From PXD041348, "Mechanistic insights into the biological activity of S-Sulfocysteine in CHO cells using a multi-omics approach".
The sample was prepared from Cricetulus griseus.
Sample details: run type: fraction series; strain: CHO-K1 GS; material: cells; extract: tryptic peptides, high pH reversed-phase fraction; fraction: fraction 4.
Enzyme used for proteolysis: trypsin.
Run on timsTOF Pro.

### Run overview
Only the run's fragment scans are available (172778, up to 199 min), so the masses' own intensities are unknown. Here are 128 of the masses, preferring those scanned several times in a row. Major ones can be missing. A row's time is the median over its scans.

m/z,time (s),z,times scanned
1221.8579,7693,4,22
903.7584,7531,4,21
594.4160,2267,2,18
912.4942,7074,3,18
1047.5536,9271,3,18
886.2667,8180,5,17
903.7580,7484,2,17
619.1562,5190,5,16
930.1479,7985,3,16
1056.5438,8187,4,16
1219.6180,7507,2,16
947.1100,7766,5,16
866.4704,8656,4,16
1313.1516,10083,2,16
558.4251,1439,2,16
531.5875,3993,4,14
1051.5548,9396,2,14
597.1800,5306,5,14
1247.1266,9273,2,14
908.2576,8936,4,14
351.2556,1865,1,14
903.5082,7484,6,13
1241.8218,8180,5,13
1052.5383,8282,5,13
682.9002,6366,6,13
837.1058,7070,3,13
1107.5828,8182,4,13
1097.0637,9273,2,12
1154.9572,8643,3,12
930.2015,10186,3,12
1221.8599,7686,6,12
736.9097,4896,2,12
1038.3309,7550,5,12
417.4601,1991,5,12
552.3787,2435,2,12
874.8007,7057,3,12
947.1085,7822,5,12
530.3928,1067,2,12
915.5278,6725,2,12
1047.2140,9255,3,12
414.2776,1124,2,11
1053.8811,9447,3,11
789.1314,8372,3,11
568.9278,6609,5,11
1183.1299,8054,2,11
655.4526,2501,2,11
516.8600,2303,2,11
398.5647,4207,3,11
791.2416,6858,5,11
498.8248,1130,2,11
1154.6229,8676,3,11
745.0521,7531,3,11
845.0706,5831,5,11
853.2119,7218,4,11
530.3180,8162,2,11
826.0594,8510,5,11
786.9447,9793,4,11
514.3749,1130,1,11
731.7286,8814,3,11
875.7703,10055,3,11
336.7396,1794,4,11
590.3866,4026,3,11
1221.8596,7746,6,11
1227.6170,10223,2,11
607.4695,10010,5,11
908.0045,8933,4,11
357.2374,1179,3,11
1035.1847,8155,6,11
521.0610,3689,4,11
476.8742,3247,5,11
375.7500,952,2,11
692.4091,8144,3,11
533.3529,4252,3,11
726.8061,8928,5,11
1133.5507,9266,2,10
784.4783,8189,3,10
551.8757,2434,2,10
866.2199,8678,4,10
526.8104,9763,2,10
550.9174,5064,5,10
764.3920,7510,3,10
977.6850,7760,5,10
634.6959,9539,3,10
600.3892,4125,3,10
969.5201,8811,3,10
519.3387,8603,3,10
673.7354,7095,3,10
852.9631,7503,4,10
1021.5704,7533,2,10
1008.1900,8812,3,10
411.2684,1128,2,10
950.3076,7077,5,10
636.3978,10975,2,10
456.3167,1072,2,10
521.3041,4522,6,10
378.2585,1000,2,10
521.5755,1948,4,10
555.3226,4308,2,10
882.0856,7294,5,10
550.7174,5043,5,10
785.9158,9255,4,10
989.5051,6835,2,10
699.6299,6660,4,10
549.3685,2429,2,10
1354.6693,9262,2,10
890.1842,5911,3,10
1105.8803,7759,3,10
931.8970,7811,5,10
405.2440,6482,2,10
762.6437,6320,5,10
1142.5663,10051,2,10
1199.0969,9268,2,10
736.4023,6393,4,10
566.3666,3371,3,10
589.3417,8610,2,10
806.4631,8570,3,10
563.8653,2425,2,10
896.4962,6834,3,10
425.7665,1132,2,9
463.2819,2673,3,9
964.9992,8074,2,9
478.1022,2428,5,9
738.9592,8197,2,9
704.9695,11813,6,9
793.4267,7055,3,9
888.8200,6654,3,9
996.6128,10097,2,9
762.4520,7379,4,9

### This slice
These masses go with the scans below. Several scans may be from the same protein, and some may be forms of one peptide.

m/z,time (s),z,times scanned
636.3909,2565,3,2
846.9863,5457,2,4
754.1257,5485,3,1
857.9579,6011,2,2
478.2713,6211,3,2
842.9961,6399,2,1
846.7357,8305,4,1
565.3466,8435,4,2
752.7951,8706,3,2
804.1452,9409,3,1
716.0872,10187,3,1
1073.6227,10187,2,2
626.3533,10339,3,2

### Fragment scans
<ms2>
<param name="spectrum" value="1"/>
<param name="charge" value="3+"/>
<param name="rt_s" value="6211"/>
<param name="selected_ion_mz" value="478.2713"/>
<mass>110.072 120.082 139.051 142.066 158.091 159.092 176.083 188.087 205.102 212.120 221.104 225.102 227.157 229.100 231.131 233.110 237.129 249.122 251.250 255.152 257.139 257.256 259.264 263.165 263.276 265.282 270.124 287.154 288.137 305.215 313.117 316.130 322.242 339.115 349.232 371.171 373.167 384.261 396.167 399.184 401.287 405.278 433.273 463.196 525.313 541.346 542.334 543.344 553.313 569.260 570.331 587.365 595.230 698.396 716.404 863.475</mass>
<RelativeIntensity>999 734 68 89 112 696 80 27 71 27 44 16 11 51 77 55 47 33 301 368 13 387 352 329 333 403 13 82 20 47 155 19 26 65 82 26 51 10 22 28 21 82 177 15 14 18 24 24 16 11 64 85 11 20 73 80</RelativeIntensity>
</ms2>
Matches:
  (+304.21)-QHFEWLLR [almost certain]
From: Prolyl endopeptidase (Prep, A0A9J7FDP9)
Fragment matches:
  401.287 y3+ +LLR
  587.365 y4+ +W
  716.404 y5+ +E
  863.475 y6+ +F
  433.273 b1+ +(+304.21)-Q
  570.331 b2+ +H
  158.091 y1-NH3+
  384.261 y3-NH3+
  698.396 y5-H2O+
  405.278 a1+
  542.334 a2+
  316.130 internal EW
  463.196 internal FEW
  110.072 H immonium
  120.082 F immonium
  159.092 W immonium
  305.215 whole tag

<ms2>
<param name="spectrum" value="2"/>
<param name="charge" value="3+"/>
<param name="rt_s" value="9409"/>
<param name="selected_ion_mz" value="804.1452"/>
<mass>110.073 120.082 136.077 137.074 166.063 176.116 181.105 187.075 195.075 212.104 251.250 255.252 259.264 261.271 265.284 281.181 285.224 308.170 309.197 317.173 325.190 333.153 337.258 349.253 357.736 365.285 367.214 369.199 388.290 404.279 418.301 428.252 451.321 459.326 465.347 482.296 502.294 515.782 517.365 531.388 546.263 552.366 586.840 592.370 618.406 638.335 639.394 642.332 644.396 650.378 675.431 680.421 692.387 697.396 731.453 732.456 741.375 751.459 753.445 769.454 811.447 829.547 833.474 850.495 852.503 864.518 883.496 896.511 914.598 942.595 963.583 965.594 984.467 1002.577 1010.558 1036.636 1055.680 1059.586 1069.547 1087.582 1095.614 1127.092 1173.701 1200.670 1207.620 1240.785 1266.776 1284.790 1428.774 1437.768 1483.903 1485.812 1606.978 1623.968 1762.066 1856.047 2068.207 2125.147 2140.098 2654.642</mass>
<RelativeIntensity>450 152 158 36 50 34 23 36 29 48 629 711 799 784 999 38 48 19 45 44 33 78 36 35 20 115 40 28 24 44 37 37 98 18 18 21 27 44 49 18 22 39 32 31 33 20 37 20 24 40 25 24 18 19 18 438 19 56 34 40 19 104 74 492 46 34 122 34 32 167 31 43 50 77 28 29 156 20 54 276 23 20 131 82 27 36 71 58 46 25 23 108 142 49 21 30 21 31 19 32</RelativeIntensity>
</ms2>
Matches:
  (+304.21)-LLSNPLLQTYLPNSTK(+304.21) [almost certain]
From: Protein HID1 isoform X1 (Hid1, A0A9J7GBX3)
Fragment matches:
  451.321 y1+ +K(+304.21)
  552.366 y2+ +T
  639.394 y3+ +S
  753.445 y4+ +N
  850.495 y5+ +P
  963.583 y6+ +L
  482.296 y6++
  418.301 b1+ +(+304.21)-L
  531.388 b2+ +L
  618.406 b3+ +S
  732.456 b4+ +N
  942.595 b6+ +PL
  1055.680 b7+ +L
  1284.790 b9+ +QT
  833.474 y5-NH3+
  1266.776 b9-H2O+
  914.598 a6+
  136.077 Y immonium

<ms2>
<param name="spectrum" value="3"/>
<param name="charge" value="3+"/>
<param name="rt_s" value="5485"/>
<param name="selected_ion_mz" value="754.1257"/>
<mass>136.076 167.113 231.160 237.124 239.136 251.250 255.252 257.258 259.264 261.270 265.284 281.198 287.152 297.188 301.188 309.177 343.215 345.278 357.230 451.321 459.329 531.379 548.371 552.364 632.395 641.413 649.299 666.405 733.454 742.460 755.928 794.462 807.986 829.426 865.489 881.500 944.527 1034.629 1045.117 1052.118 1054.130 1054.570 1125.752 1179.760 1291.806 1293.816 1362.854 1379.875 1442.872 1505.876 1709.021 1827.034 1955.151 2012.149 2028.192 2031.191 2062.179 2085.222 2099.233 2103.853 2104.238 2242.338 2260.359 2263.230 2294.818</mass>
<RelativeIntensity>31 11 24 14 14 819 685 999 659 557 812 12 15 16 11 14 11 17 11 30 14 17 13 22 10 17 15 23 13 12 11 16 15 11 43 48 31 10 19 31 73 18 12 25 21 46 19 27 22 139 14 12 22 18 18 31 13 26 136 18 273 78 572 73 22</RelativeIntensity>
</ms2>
Matches:
  (+304.21)-LLDK(+304.21)TTVSQNTK(+304.21) [highly likely]
From: NADH-cytochrome b5 reductase (LOC100752211, G3H3L4)
Fragment matches:
  451.321 y1+ +K(+304.21)
  552.364 y2+ +T
  666.405 y3+ +N
  794.462 y4+ +Q
  881.500 y5+ +S
  807.986 y9++
  865.489 y10++ +D
  531.379 b2+ +(+304.21)-LL
  1179.760 b5+ +DK(+304.21)T
  1379.875 b7+ +TV
  1709.021 b10+ +SQN
  632.395 b6-NH3++
  1362.854 b7-NH3+
  2260.359 prec+

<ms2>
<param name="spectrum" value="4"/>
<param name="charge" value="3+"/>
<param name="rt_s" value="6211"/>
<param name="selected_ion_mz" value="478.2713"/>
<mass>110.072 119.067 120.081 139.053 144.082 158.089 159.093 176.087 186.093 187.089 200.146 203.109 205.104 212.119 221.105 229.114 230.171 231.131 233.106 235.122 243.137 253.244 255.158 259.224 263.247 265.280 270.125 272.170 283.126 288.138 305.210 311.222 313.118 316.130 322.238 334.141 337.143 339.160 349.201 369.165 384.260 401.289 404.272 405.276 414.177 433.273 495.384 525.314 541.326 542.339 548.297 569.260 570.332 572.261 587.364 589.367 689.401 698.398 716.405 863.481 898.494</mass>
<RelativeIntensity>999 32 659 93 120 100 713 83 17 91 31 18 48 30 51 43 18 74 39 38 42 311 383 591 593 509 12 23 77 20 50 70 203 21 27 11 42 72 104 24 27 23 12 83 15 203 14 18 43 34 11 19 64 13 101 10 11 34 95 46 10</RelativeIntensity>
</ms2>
Same precursor as scan 1 and at about the same time. The peaks in common include scan 1's b1+, b2+, y3+, y4+, y5+ and y6+.
Matches:
  (+304.21)-QHFEWLLR [highly likely]
From: Prolyl endopeptidase (Prep, A0A9J7FDP9)
Fragment matches:
  401.289 y3+ +LLR
  587.364 y4+ +W
  716.405 y5+ +E
  863.481 y6+ +F
  433.273 b1+ +(+304.21)-Q
  570.332 b2+ +H
  384.260 y3-NH3+
  698.398 y5-H2O+
  405.276 a1+
  542.339 a2+
  689.401 a3+
  316.130 internal EW
  414.177 internal HFE
  110.072 H immonium
  120.081 F immonium
  159.093 W immonium

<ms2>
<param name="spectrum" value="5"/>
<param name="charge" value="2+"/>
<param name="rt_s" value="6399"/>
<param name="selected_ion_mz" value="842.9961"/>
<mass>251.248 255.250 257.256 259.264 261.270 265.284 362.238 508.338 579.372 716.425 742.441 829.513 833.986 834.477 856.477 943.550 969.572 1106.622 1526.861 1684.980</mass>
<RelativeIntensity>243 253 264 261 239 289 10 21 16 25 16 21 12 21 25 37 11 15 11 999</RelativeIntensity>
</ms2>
Matches:
  (+304.21)-GPSGLLNYAGK(+304.21) [highly likely]
From: NADH-cytochrome b5 reductase (LOC100752211, G3H3L4)
Fragment matches:
  508.338 y2+ +GK(+304.21)
  579.372 y3+ +A
  742.441 y4+ +Y
  856.477 y5+ +N
  969.572 y6+ +L
  362.238 b1+ +(+304.21)-G
  716.425 b5+
  829.513 b6+ +L
  943.550 b7+ +N
  1106.622 b8+ +Y
  833.986 prec-H2O++
  834.477 prec-NH3++
  1684.980 prec+

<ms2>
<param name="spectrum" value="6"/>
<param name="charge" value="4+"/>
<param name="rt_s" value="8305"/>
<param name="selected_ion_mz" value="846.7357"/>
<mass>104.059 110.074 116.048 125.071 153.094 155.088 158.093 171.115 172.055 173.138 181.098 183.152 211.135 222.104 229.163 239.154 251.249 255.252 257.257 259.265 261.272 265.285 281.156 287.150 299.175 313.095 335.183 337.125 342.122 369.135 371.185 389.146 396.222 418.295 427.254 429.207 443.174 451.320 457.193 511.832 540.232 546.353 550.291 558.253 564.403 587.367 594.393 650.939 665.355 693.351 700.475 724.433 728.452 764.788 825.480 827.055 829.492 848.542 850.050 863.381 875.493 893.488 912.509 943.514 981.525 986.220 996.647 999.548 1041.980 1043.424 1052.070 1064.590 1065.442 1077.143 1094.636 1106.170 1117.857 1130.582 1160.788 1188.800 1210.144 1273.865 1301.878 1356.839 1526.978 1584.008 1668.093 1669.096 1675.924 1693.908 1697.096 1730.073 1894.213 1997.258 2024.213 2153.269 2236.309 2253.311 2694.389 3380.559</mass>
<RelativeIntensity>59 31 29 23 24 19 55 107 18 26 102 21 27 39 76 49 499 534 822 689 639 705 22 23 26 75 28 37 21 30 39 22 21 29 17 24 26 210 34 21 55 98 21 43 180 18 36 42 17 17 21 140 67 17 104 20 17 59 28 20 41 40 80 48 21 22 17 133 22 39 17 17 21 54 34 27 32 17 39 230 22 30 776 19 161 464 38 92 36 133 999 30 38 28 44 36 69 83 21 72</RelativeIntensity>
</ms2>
Matches:
  (+304.21)-IQPLK(+304.21)LPQGLPTEETMSSTC(+57.02)LK(+304.21) [almost certain]
From: Large ribosomal subunit protein uL30m (Mrpl30, G3I700)
Fragment matches:
  451.320 y1+ +K(+304.21)
  564.403 y2+ +L
  724.433 y3+ +C(+57.02)
  825.480 y4+ +T
  912.509 y5+ +S
  999.548 y6+ +S
  1130.582 y7+ +M
  418.295 b1+ +(+304.21)-I
  546.353 b2+ +Q
  1188.800 b5+ +PLK(+304.21)
  1301.878 b6+ +L
  1526.978 b8+ +PQ
  1584.008 b9+ +G
  1697.096 b10+ +L
  2024.213 b13+ +PTE
  2153.269 b14+ +E
  1077.143 b14++
  981.525 y6-H2O+
  2236.309 b15-H2O+
  1669.096 a10+
  396.222 internal LPQG
  457.193 internal PTEE

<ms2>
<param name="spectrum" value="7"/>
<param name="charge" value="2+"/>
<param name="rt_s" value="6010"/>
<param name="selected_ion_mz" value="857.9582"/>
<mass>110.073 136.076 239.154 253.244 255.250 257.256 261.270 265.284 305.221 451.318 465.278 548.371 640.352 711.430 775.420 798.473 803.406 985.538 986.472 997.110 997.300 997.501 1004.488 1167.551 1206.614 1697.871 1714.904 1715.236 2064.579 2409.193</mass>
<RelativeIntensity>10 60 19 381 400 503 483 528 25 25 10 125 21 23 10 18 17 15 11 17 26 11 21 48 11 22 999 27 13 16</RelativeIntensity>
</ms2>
Matches:
  (+304.21)-GMFYNSYPK(+304.21) [highly likely]
From: Prolyl endopeptidase (Prep, A0A9J7FDP9)
Fragment matches:
  451.318 y1+ +K(+304.21)
  548.371 y2+ +P
  711.430 y3+ +Y
  798.473 y4+ +S
  640.352 b3+ +(+304.21)-GMF
  803.406 b4+ +Y
  1004.488 b6+ +NS
  1167.551 b7+ +Y
  986.472 b6-H2O+
  465.278 a2+
  1714.904 prec+
  136.076 Y immonium

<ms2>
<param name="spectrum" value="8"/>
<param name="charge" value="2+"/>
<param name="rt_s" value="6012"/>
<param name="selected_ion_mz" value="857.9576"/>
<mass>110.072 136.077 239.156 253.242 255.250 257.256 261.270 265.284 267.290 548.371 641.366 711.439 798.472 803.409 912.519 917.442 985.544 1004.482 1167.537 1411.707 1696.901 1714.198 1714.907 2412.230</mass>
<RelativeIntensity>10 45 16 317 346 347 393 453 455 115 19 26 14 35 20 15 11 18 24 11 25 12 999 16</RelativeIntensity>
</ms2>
The same precursor as scan 7 and at about the same time. Shared peaks include scan 7's b4+, b6+, b7+, y2+, y3+ and y4+.
Matches:
  (+304.21)-GMFYNSYPK(+304.21) [highly likely]
From: Prolyl endopeptidase (Prep, A0A9J7FDP9)
Fragment matches:
  548.371 y2+ +PK(+304.21)
  711.439 y3+ +Y
  798.472 y4+ +S
  912.519 y5+ +N
  803.409 b4+
  917.442 b5+ +N
  1004.482 b6+ +S
  1167.537 b7+ +Y
  1714.907 prec+
  136.077 Y immonium

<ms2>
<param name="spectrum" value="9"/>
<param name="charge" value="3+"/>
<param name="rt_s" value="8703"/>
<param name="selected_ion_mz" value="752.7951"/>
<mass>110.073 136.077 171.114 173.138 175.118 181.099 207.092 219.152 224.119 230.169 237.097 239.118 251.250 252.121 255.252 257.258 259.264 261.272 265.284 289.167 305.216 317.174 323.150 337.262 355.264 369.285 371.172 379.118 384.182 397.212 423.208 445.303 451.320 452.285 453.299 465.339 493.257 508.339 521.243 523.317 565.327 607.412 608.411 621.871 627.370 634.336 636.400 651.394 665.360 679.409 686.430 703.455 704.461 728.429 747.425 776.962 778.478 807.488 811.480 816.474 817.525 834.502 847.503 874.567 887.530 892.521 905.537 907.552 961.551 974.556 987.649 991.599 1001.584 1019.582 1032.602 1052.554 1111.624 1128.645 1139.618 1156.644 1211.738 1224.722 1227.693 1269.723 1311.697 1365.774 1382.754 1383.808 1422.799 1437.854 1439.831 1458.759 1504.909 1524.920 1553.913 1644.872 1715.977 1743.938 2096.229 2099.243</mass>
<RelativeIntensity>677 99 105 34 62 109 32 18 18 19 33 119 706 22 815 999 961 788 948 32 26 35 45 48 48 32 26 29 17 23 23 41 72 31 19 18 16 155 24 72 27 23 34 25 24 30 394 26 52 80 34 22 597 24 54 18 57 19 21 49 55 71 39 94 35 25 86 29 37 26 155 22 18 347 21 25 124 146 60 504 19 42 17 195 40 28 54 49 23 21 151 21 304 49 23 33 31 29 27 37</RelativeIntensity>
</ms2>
Matches:
  (+304.21)-FALPTANHILGLPVGK(+304.21) [almost certain]
From: NADH-cytochrome b5 reductase (LOC100752211, G3H3L4)
Fragment matches:
  451.320 y1+ +K(+304.21)
  508.339 y2+ +G
  607.412 y3+ +V
  704.461 y4+ +P
  874.567 y6+ +GL
  987.649 y7+ +L
  452.285 b1+ +(+304.21)-F
  523.317 b2+ +A
  636.400 b3+ +L
  834.502 b5+ +PT
  905.537 b6+ +A
  1019.582 b7+ +N
  1156.644 b8+ +H
  1269.723 b9+ +I
  1439.831 b11+ +LG
  776.962 b12++ +L
  887.530 b6-H2O+
  1001.584 b7-H2O+
  1139.618 b8-NH3+
  1365.774 b10-NH3+
  1422.799 b11-NH3+
  816.474 b13-H2O++
  608.411 a3+
  1128.645 a8+
  521.243 internal PTANH
  110.073 H immonium
  305.216 whole tag

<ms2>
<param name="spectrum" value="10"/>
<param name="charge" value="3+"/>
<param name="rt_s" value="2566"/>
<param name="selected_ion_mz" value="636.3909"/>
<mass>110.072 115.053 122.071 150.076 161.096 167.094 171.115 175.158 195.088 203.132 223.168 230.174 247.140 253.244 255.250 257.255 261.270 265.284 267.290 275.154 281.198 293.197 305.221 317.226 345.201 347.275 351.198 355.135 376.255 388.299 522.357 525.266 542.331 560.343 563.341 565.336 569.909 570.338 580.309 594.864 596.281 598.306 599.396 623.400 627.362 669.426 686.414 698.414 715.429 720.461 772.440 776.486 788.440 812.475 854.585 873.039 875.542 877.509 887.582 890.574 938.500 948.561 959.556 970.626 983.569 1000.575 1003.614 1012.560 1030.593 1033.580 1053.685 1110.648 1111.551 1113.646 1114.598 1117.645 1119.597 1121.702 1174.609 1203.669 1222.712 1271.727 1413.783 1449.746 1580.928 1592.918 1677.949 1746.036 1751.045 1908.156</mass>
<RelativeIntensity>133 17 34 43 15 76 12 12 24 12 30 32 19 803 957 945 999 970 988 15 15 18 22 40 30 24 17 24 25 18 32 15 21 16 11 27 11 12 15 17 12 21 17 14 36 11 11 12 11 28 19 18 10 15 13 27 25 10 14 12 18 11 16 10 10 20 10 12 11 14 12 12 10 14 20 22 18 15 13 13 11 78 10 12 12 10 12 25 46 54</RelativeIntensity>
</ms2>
Matches:
  (+304.21)-AGHGAGK(+304.21)PTAK(+304.21) [highly likely]
From: Prolyl endopeptidase (Prep, A0A9J7FDP9)
Fragment matches:
  522.357 y2+ +AK(+304.21)
  623.400 y3+ +T
  720.461 y4+ +P
  669.426 y8++
  376.255 b1+ +(+304.21)-A
  570.338 b3+ +GH
  627.362 b4+ +G
  542.331 a3+
  110.072 H immonium

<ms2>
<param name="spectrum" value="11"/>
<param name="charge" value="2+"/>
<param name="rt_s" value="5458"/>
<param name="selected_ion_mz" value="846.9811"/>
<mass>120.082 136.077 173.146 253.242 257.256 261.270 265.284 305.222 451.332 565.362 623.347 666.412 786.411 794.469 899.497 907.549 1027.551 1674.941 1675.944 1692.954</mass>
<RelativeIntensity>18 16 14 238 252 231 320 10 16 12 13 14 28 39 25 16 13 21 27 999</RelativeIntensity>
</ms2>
Matches:
  (+304.21)-GNFYIQTNK(+304.21) [highly likely]
From: NADH-cytochrome b5 reductase (LOC100752211, G3H3L4)
Fragment matches:
  565.362 y2+ +NK(+304.21)
  666.412 y3+ +T
  794.469 y4+ +Q
  907.549 y5+ +I
  623.347 b3+ +(+304.21)-GNF
  786.411 b4+ +Y
  899.497 b5+ +I
  1027.551 b6+ +Q
  1692.954 prec+
  120.082 F immonium
  136.077 Y immonium

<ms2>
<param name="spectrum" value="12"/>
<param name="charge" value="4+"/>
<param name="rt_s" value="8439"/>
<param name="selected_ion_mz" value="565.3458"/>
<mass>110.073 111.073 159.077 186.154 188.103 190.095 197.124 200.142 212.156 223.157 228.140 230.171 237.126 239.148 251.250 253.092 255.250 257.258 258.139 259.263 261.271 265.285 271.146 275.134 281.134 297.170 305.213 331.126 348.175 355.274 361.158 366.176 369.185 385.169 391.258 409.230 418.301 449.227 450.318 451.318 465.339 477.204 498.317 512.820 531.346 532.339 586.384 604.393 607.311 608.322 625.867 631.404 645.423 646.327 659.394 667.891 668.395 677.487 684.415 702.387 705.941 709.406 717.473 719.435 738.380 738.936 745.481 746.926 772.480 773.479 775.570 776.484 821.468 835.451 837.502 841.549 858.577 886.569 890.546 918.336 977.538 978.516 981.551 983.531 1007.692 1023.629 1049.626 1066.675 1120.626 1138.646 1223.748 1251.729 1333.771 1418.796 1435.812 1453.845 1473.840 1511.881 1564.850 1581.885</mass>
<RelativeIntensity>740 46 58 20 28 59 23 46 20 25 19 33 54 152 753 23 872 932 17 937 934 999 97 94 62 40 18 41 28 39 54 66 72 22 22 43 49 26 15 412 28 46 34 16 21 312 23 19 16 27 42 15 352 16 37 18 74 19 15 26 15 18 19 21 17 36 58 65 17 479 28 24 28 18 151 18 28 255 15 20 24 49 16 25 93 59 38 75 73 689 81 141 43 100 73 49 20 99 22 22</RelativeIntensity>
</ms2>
Matches:
  (+304.21)-NILQLHDLTTGALLK(+304.21) [almost certain]
From: Prolyl endopeptidase (Prep, A0A9J7FDP9)
Fragment matches:
  451.318 y1+ +K(+304.21)
  677.487 y3+ +LL
  532.339 b2+ +(+304.21)-NI
  645.423 b3+ +L
  773.479 b4+ +Q
  886.569 b5+ +L
  1023.629 b6+ +H
  1138.646 b7+ +D
  1251.729 b8+ +L
  1453.845 b10+ +TT
  1581.885 b12+ +GA
  1120.626 b7-H2O+
  667.891 b9-H2O++
  1435.812 b10-H2O+
  746.926 b11-H2O++
  1564.850 b12-NH3+
  391.258 a1+
  745.481 a4+
  366.176 internal LHD
  110.073 H immonium
  305.213 whole tag

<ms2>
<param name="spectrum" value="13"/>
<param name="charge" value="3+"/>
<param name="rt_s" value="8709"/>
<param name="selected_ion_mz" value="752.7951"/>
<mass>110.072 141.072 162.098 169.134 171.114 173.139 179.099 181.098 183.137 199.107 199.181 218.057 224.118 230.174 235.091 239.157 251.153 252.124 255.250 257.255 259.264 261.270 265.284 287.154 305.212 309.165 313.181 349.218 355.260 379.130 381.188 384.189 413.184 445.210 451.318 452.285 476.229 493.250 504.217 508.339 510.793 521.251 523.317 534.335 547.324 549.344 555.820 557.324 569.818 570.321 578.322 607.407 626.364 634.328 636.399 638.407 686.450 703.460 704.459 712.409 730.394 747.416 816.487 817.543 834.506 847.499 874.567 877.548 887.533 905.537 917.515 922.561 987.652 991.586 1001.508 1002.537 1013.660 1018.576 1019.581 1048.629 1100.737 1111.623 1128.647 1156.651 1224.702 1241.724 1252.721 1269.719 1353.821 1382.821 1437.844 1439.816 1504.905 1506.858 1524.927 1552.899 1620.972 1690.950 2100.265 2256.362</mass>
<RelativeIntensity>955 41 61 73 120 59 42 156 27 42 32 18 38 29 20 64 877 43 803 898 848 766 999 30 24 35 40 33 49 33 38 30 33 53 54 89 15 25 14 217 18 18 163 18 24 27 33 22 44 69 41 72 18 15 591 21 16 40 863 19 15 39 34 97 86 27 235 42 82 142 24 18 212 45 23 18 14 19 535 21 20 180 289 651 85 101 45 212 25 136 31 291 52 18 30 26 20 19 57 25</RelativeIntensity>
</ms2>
The same precursor as scan 9 and at about the same time. Recurring here: scan 9's b9+, b11+, y1+, y2+, y3+, y4+, y6+ and y7+.
Matches:
  (+304.21)-FALPTANHILGLPVGK(+304.21) [almost certain]
From: NADH-cytochrome b5 reductase (LOC100752211, G3H3L4)
Fragment matches:
  451.318 y1+ +K(+304.21)
  508.339 y2+ +G
  607.407 y3+ +V
  704.459 y4+ +P
  817.543 y5+ +L
  874.567 y6+ +G
  987.652 y7+ +L
  1100.737 y8+ +I
  1620.972 y13+
  452.285 b1+ +(+304.21)-F
  523.317 b2+ +A
  636.399 b3+ +L
  834.506 b5+ +PT
  905.537 b6+ +A
  1019.581 b7+ +N
  1156.651 b8+ +H
  1269.719 b9+ +I
  1382.821 b10+ +L
  1439.816 b11+ +G
  1552.899 b12+ +L
  686.450 y4-H2O+
  816.487 b5-H2O+
  887.533 b6-H2O+
  569.818 b8-H2O++
  626.364 b9-H2O++
  877.548 a6+
  991.586 a7+
  1128.647 a8+
  1241.724 a9+
  2256.362 prec+
  171.114 internal LG
  181.098 internal PT-H2O
  199.107 internal PT
  384.189 internal PTAN
  634.328 internal PTANHI
  110.072 H immonium
  305.212 whole tag

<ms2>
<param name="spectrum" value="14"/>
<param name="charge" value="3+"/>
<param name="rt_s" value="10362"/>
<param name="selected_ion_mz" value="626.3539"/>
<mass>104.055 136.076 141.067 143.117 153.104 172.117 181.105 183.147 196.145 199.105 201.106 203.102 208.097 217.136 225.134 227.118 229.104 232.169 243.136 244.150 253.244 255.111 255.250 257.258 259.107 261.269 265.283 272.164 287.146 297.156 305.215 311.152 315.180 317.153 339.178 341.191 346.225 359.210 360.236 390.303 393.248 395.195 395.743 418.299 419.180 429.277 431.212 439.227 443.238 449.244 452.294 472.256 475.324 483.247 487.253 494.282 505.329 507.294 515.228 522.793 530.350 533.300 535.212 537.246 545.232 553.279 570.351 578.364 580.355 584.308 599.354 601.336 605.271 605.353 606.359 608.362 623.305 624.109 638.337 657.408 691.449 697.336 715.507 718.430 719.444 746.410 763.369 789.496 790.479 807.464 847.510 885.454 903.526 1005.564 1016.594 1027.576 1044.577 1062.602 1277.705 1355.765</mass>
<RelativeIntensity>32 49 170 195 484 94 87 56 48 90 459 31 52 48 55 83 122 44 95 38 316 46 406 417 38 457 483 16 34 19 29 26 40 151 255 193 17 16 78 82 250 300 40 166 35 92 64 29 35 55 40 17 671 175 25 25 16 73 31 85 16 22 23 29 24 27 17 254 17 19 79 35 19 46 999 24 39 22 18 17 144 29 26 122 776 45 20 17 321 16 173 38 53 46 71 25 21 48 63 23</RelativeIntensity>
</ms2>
Matches:
  (+304.21)-LGMIAGGTGITPMLQL [almost certain]
From: NADH-cytochrome b5 reductase (LOC100752211, G3H3L4)
Fragment matches:
  601.336 y5+
  418.299 b1+ +(+304.21)-L
  475.324 b2+ +G
  606.359 b3+ +M
  719.444 b4+ +I
  790.479 b5+ +A
  847.510 b6+ +G
  1005.564 b8+ +GT
  1062.602 b9+ +G
  243.136 y2-NH3+
  487.253 y4-NH3+
  584.308 y5-NH3+
  1044.577 b9-H2O+
  1355.765 b12-H2O+
  390.303 a1+
  578.364 a3+
  691.449 a4+
  104.055 M immonium
  305.215 whole tag

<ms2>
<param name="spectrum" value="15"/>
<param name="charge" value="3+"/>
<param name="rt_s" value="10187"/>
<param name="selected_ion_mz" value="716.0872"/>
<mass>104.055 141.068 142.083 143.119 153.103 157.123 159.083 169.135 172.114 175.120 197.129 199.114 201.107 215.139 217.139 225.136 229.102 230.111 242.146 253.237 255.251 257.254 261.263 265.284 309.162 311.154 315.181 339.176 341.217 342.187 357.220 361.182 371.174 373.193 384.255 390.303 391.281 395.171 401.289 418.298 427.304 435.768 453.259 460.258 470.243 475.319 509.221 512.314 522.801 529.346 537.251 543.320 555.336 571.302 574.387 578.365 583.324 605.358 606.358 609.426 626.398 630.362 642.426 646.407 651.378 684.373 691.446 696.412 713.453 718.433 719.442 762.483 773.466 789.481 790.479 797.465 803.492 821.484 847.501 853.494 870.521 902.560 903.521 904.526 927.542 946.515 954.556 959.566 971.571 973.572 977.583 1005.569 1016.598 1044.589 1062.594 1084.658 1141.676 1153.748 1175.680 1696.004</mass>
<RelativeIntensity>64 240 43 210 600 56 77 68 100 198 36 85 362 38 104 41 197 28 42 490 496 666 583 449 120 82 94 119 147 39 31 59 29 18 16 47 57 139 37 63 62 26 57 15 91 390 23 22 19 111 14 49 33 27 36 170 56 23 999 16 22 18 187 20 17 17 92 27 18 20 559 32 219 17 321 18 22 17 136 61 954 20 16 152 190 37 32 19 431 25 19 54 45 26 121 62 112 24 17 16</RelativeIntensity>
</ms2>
Against scan 14, the neutral mass is about 269.20 Da heavier. Recurring here: that scan's b1+, b2+, b3+, b4+, b5+, b6+, b8+ and b9+. Moved by the same mass: that scan's y5+ to 870.521 (y7+ here).
Matches:
  (+304.21)-LGMIAGGTGITPMLQLIR [almost certain]
From: NADH-cytochrome b5 reductase (LOC100752211, G3H3L4)
Fragment matches:
  175.120 y1+ +R
  401.289 y3+ +LI
  529.346 y4+ +Q
  642.426 y5+ +L
  773.466 y6+ +M
  870.521 y7+ +P
  435.768 y7++
  971.571 y8+ +T
  1084.658 y9+ +I
  1141.676 y10+ +G
  418.298 b1+ +(+304.21)-L
  475.319 b2+ +G
  606.358 b3+ +M
  719.442 b4+ +I
  790.479 b5+ +A
  847.501 b6+ +G
  904.526 b7+ +G
  1005.569 b8+ +T
  1062.594 b9+ +G
  1175.680 b10+ +I
  384.255 y3-NH3+
  512.314 y4-NH3+
  853.494 y7-NH3+
  954.556 y8-NH3+
  1044.589 b9-H2O+
  390.303 a1+
  578.365 a3+
  691.446 a4+
  762.483 a5+
  977.583 a8+
  197.129 internal IT-H2O
  201.107 internal PM-CO
  215.139 internal IT
  229.102 internal PM
  342.187 internal PML
  373.193 internal MLQ
  470.243 internal PMLQ
  583.324 internal PMLQL
  696.412 internal PMLQLI
  104.055 M immonium

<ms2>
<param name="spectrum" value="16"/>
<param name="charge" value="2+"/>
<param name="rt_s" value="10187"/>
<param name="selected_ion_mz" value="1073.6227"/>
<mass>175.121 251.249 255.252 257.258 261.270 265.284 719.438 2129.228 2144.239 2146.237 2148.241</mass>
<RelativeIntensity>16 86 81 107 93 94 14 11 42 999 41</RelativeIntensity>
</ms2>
Matches:
  (+304.21)-LGMIAGGTGITPMLQLIR [about even]
From: NADH-cytochrome b5 reductase (LOC100752211, G3H3L4), if the peptide is right
Fragment matches:
  175.121 y1+ +R
  719.438 b4+
  2146.237 prec+

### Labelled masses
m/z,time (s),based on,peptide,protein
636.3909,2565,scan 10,(+304.21)-AGHGAGK(+304.21)PTAK(+304.21),Prep
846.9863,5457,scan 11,(+304.21)-GNFYIQTNK(+304.21),NADH-cytochrome b5 reductase (G3H3L4)
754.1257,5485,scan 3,(+304.21)-LLDK(+304.21)TTVSQNTK(+304.21),NADH-cytochrome b5 reductase (G3H3L4)
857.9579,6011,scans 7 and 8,(+304.21)-GMFYNSYPK(+304.21),Prep
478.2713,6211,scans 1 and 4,(+304.21)-QHFEWLLR,Prep
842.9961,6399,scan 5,(+304.21)-GPSGLLNYAGK(+304.21),NADH-cytochrome b5 reductase (G3H3L4)
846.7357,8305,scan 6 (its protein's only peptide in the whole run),(+304.21)-IQPLK(+304.21)LPQGLPTEETMSSTC(+57.02)LK(+304.21),Mrpl30 (rests on one peptide)
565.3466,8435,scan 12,(+304.21)-NILQLHDLTTGALLK(+304.21),Prep
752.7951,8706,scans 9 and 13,(+304.21)-FALPTANHILGLPVGK(+304.21),NADH-cytochrome b5 reductase (G3H3L4)
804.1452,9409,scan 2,(+304.21)-LLSNPLLQTYLPNSTK(+304.21),Hid1
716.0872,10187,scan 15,(+304.21)-LGMIAGGTGITPMLQLIR,NADH-cytochrome b5 reductase (G3H3L4)
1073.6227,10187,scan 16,(+304.21)-LGMIAGGTGITPMLQLIR (uncertain),"NADH-cytochrome b5 reductase (G3H3L4), if the peptide is right"
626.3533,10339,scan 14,(+304.21)-LGMIAGGTGITPMLQL,NADH-cytochrome b5 reductase (G3H3L4)

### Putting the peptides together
- Scans 1, 4, 7, 8, 10 and 12: 4 peptides of Prolyl endopeptidase (Prep, A0A9J7FDP9). These scans cover residues 184-192, 359-373, 635-642 and 707-717 of its 739 residues.
- Scans 3, 5, 9, 11, 13, 14 and 15: 6 peptides of NADH-cytochrome b5 reductase (LOC100752211, G3H3L4). These scans cover residues 51-62, 66-81, 148-167 and 179-196 of its 305 residues. Scan 16 may belong here too.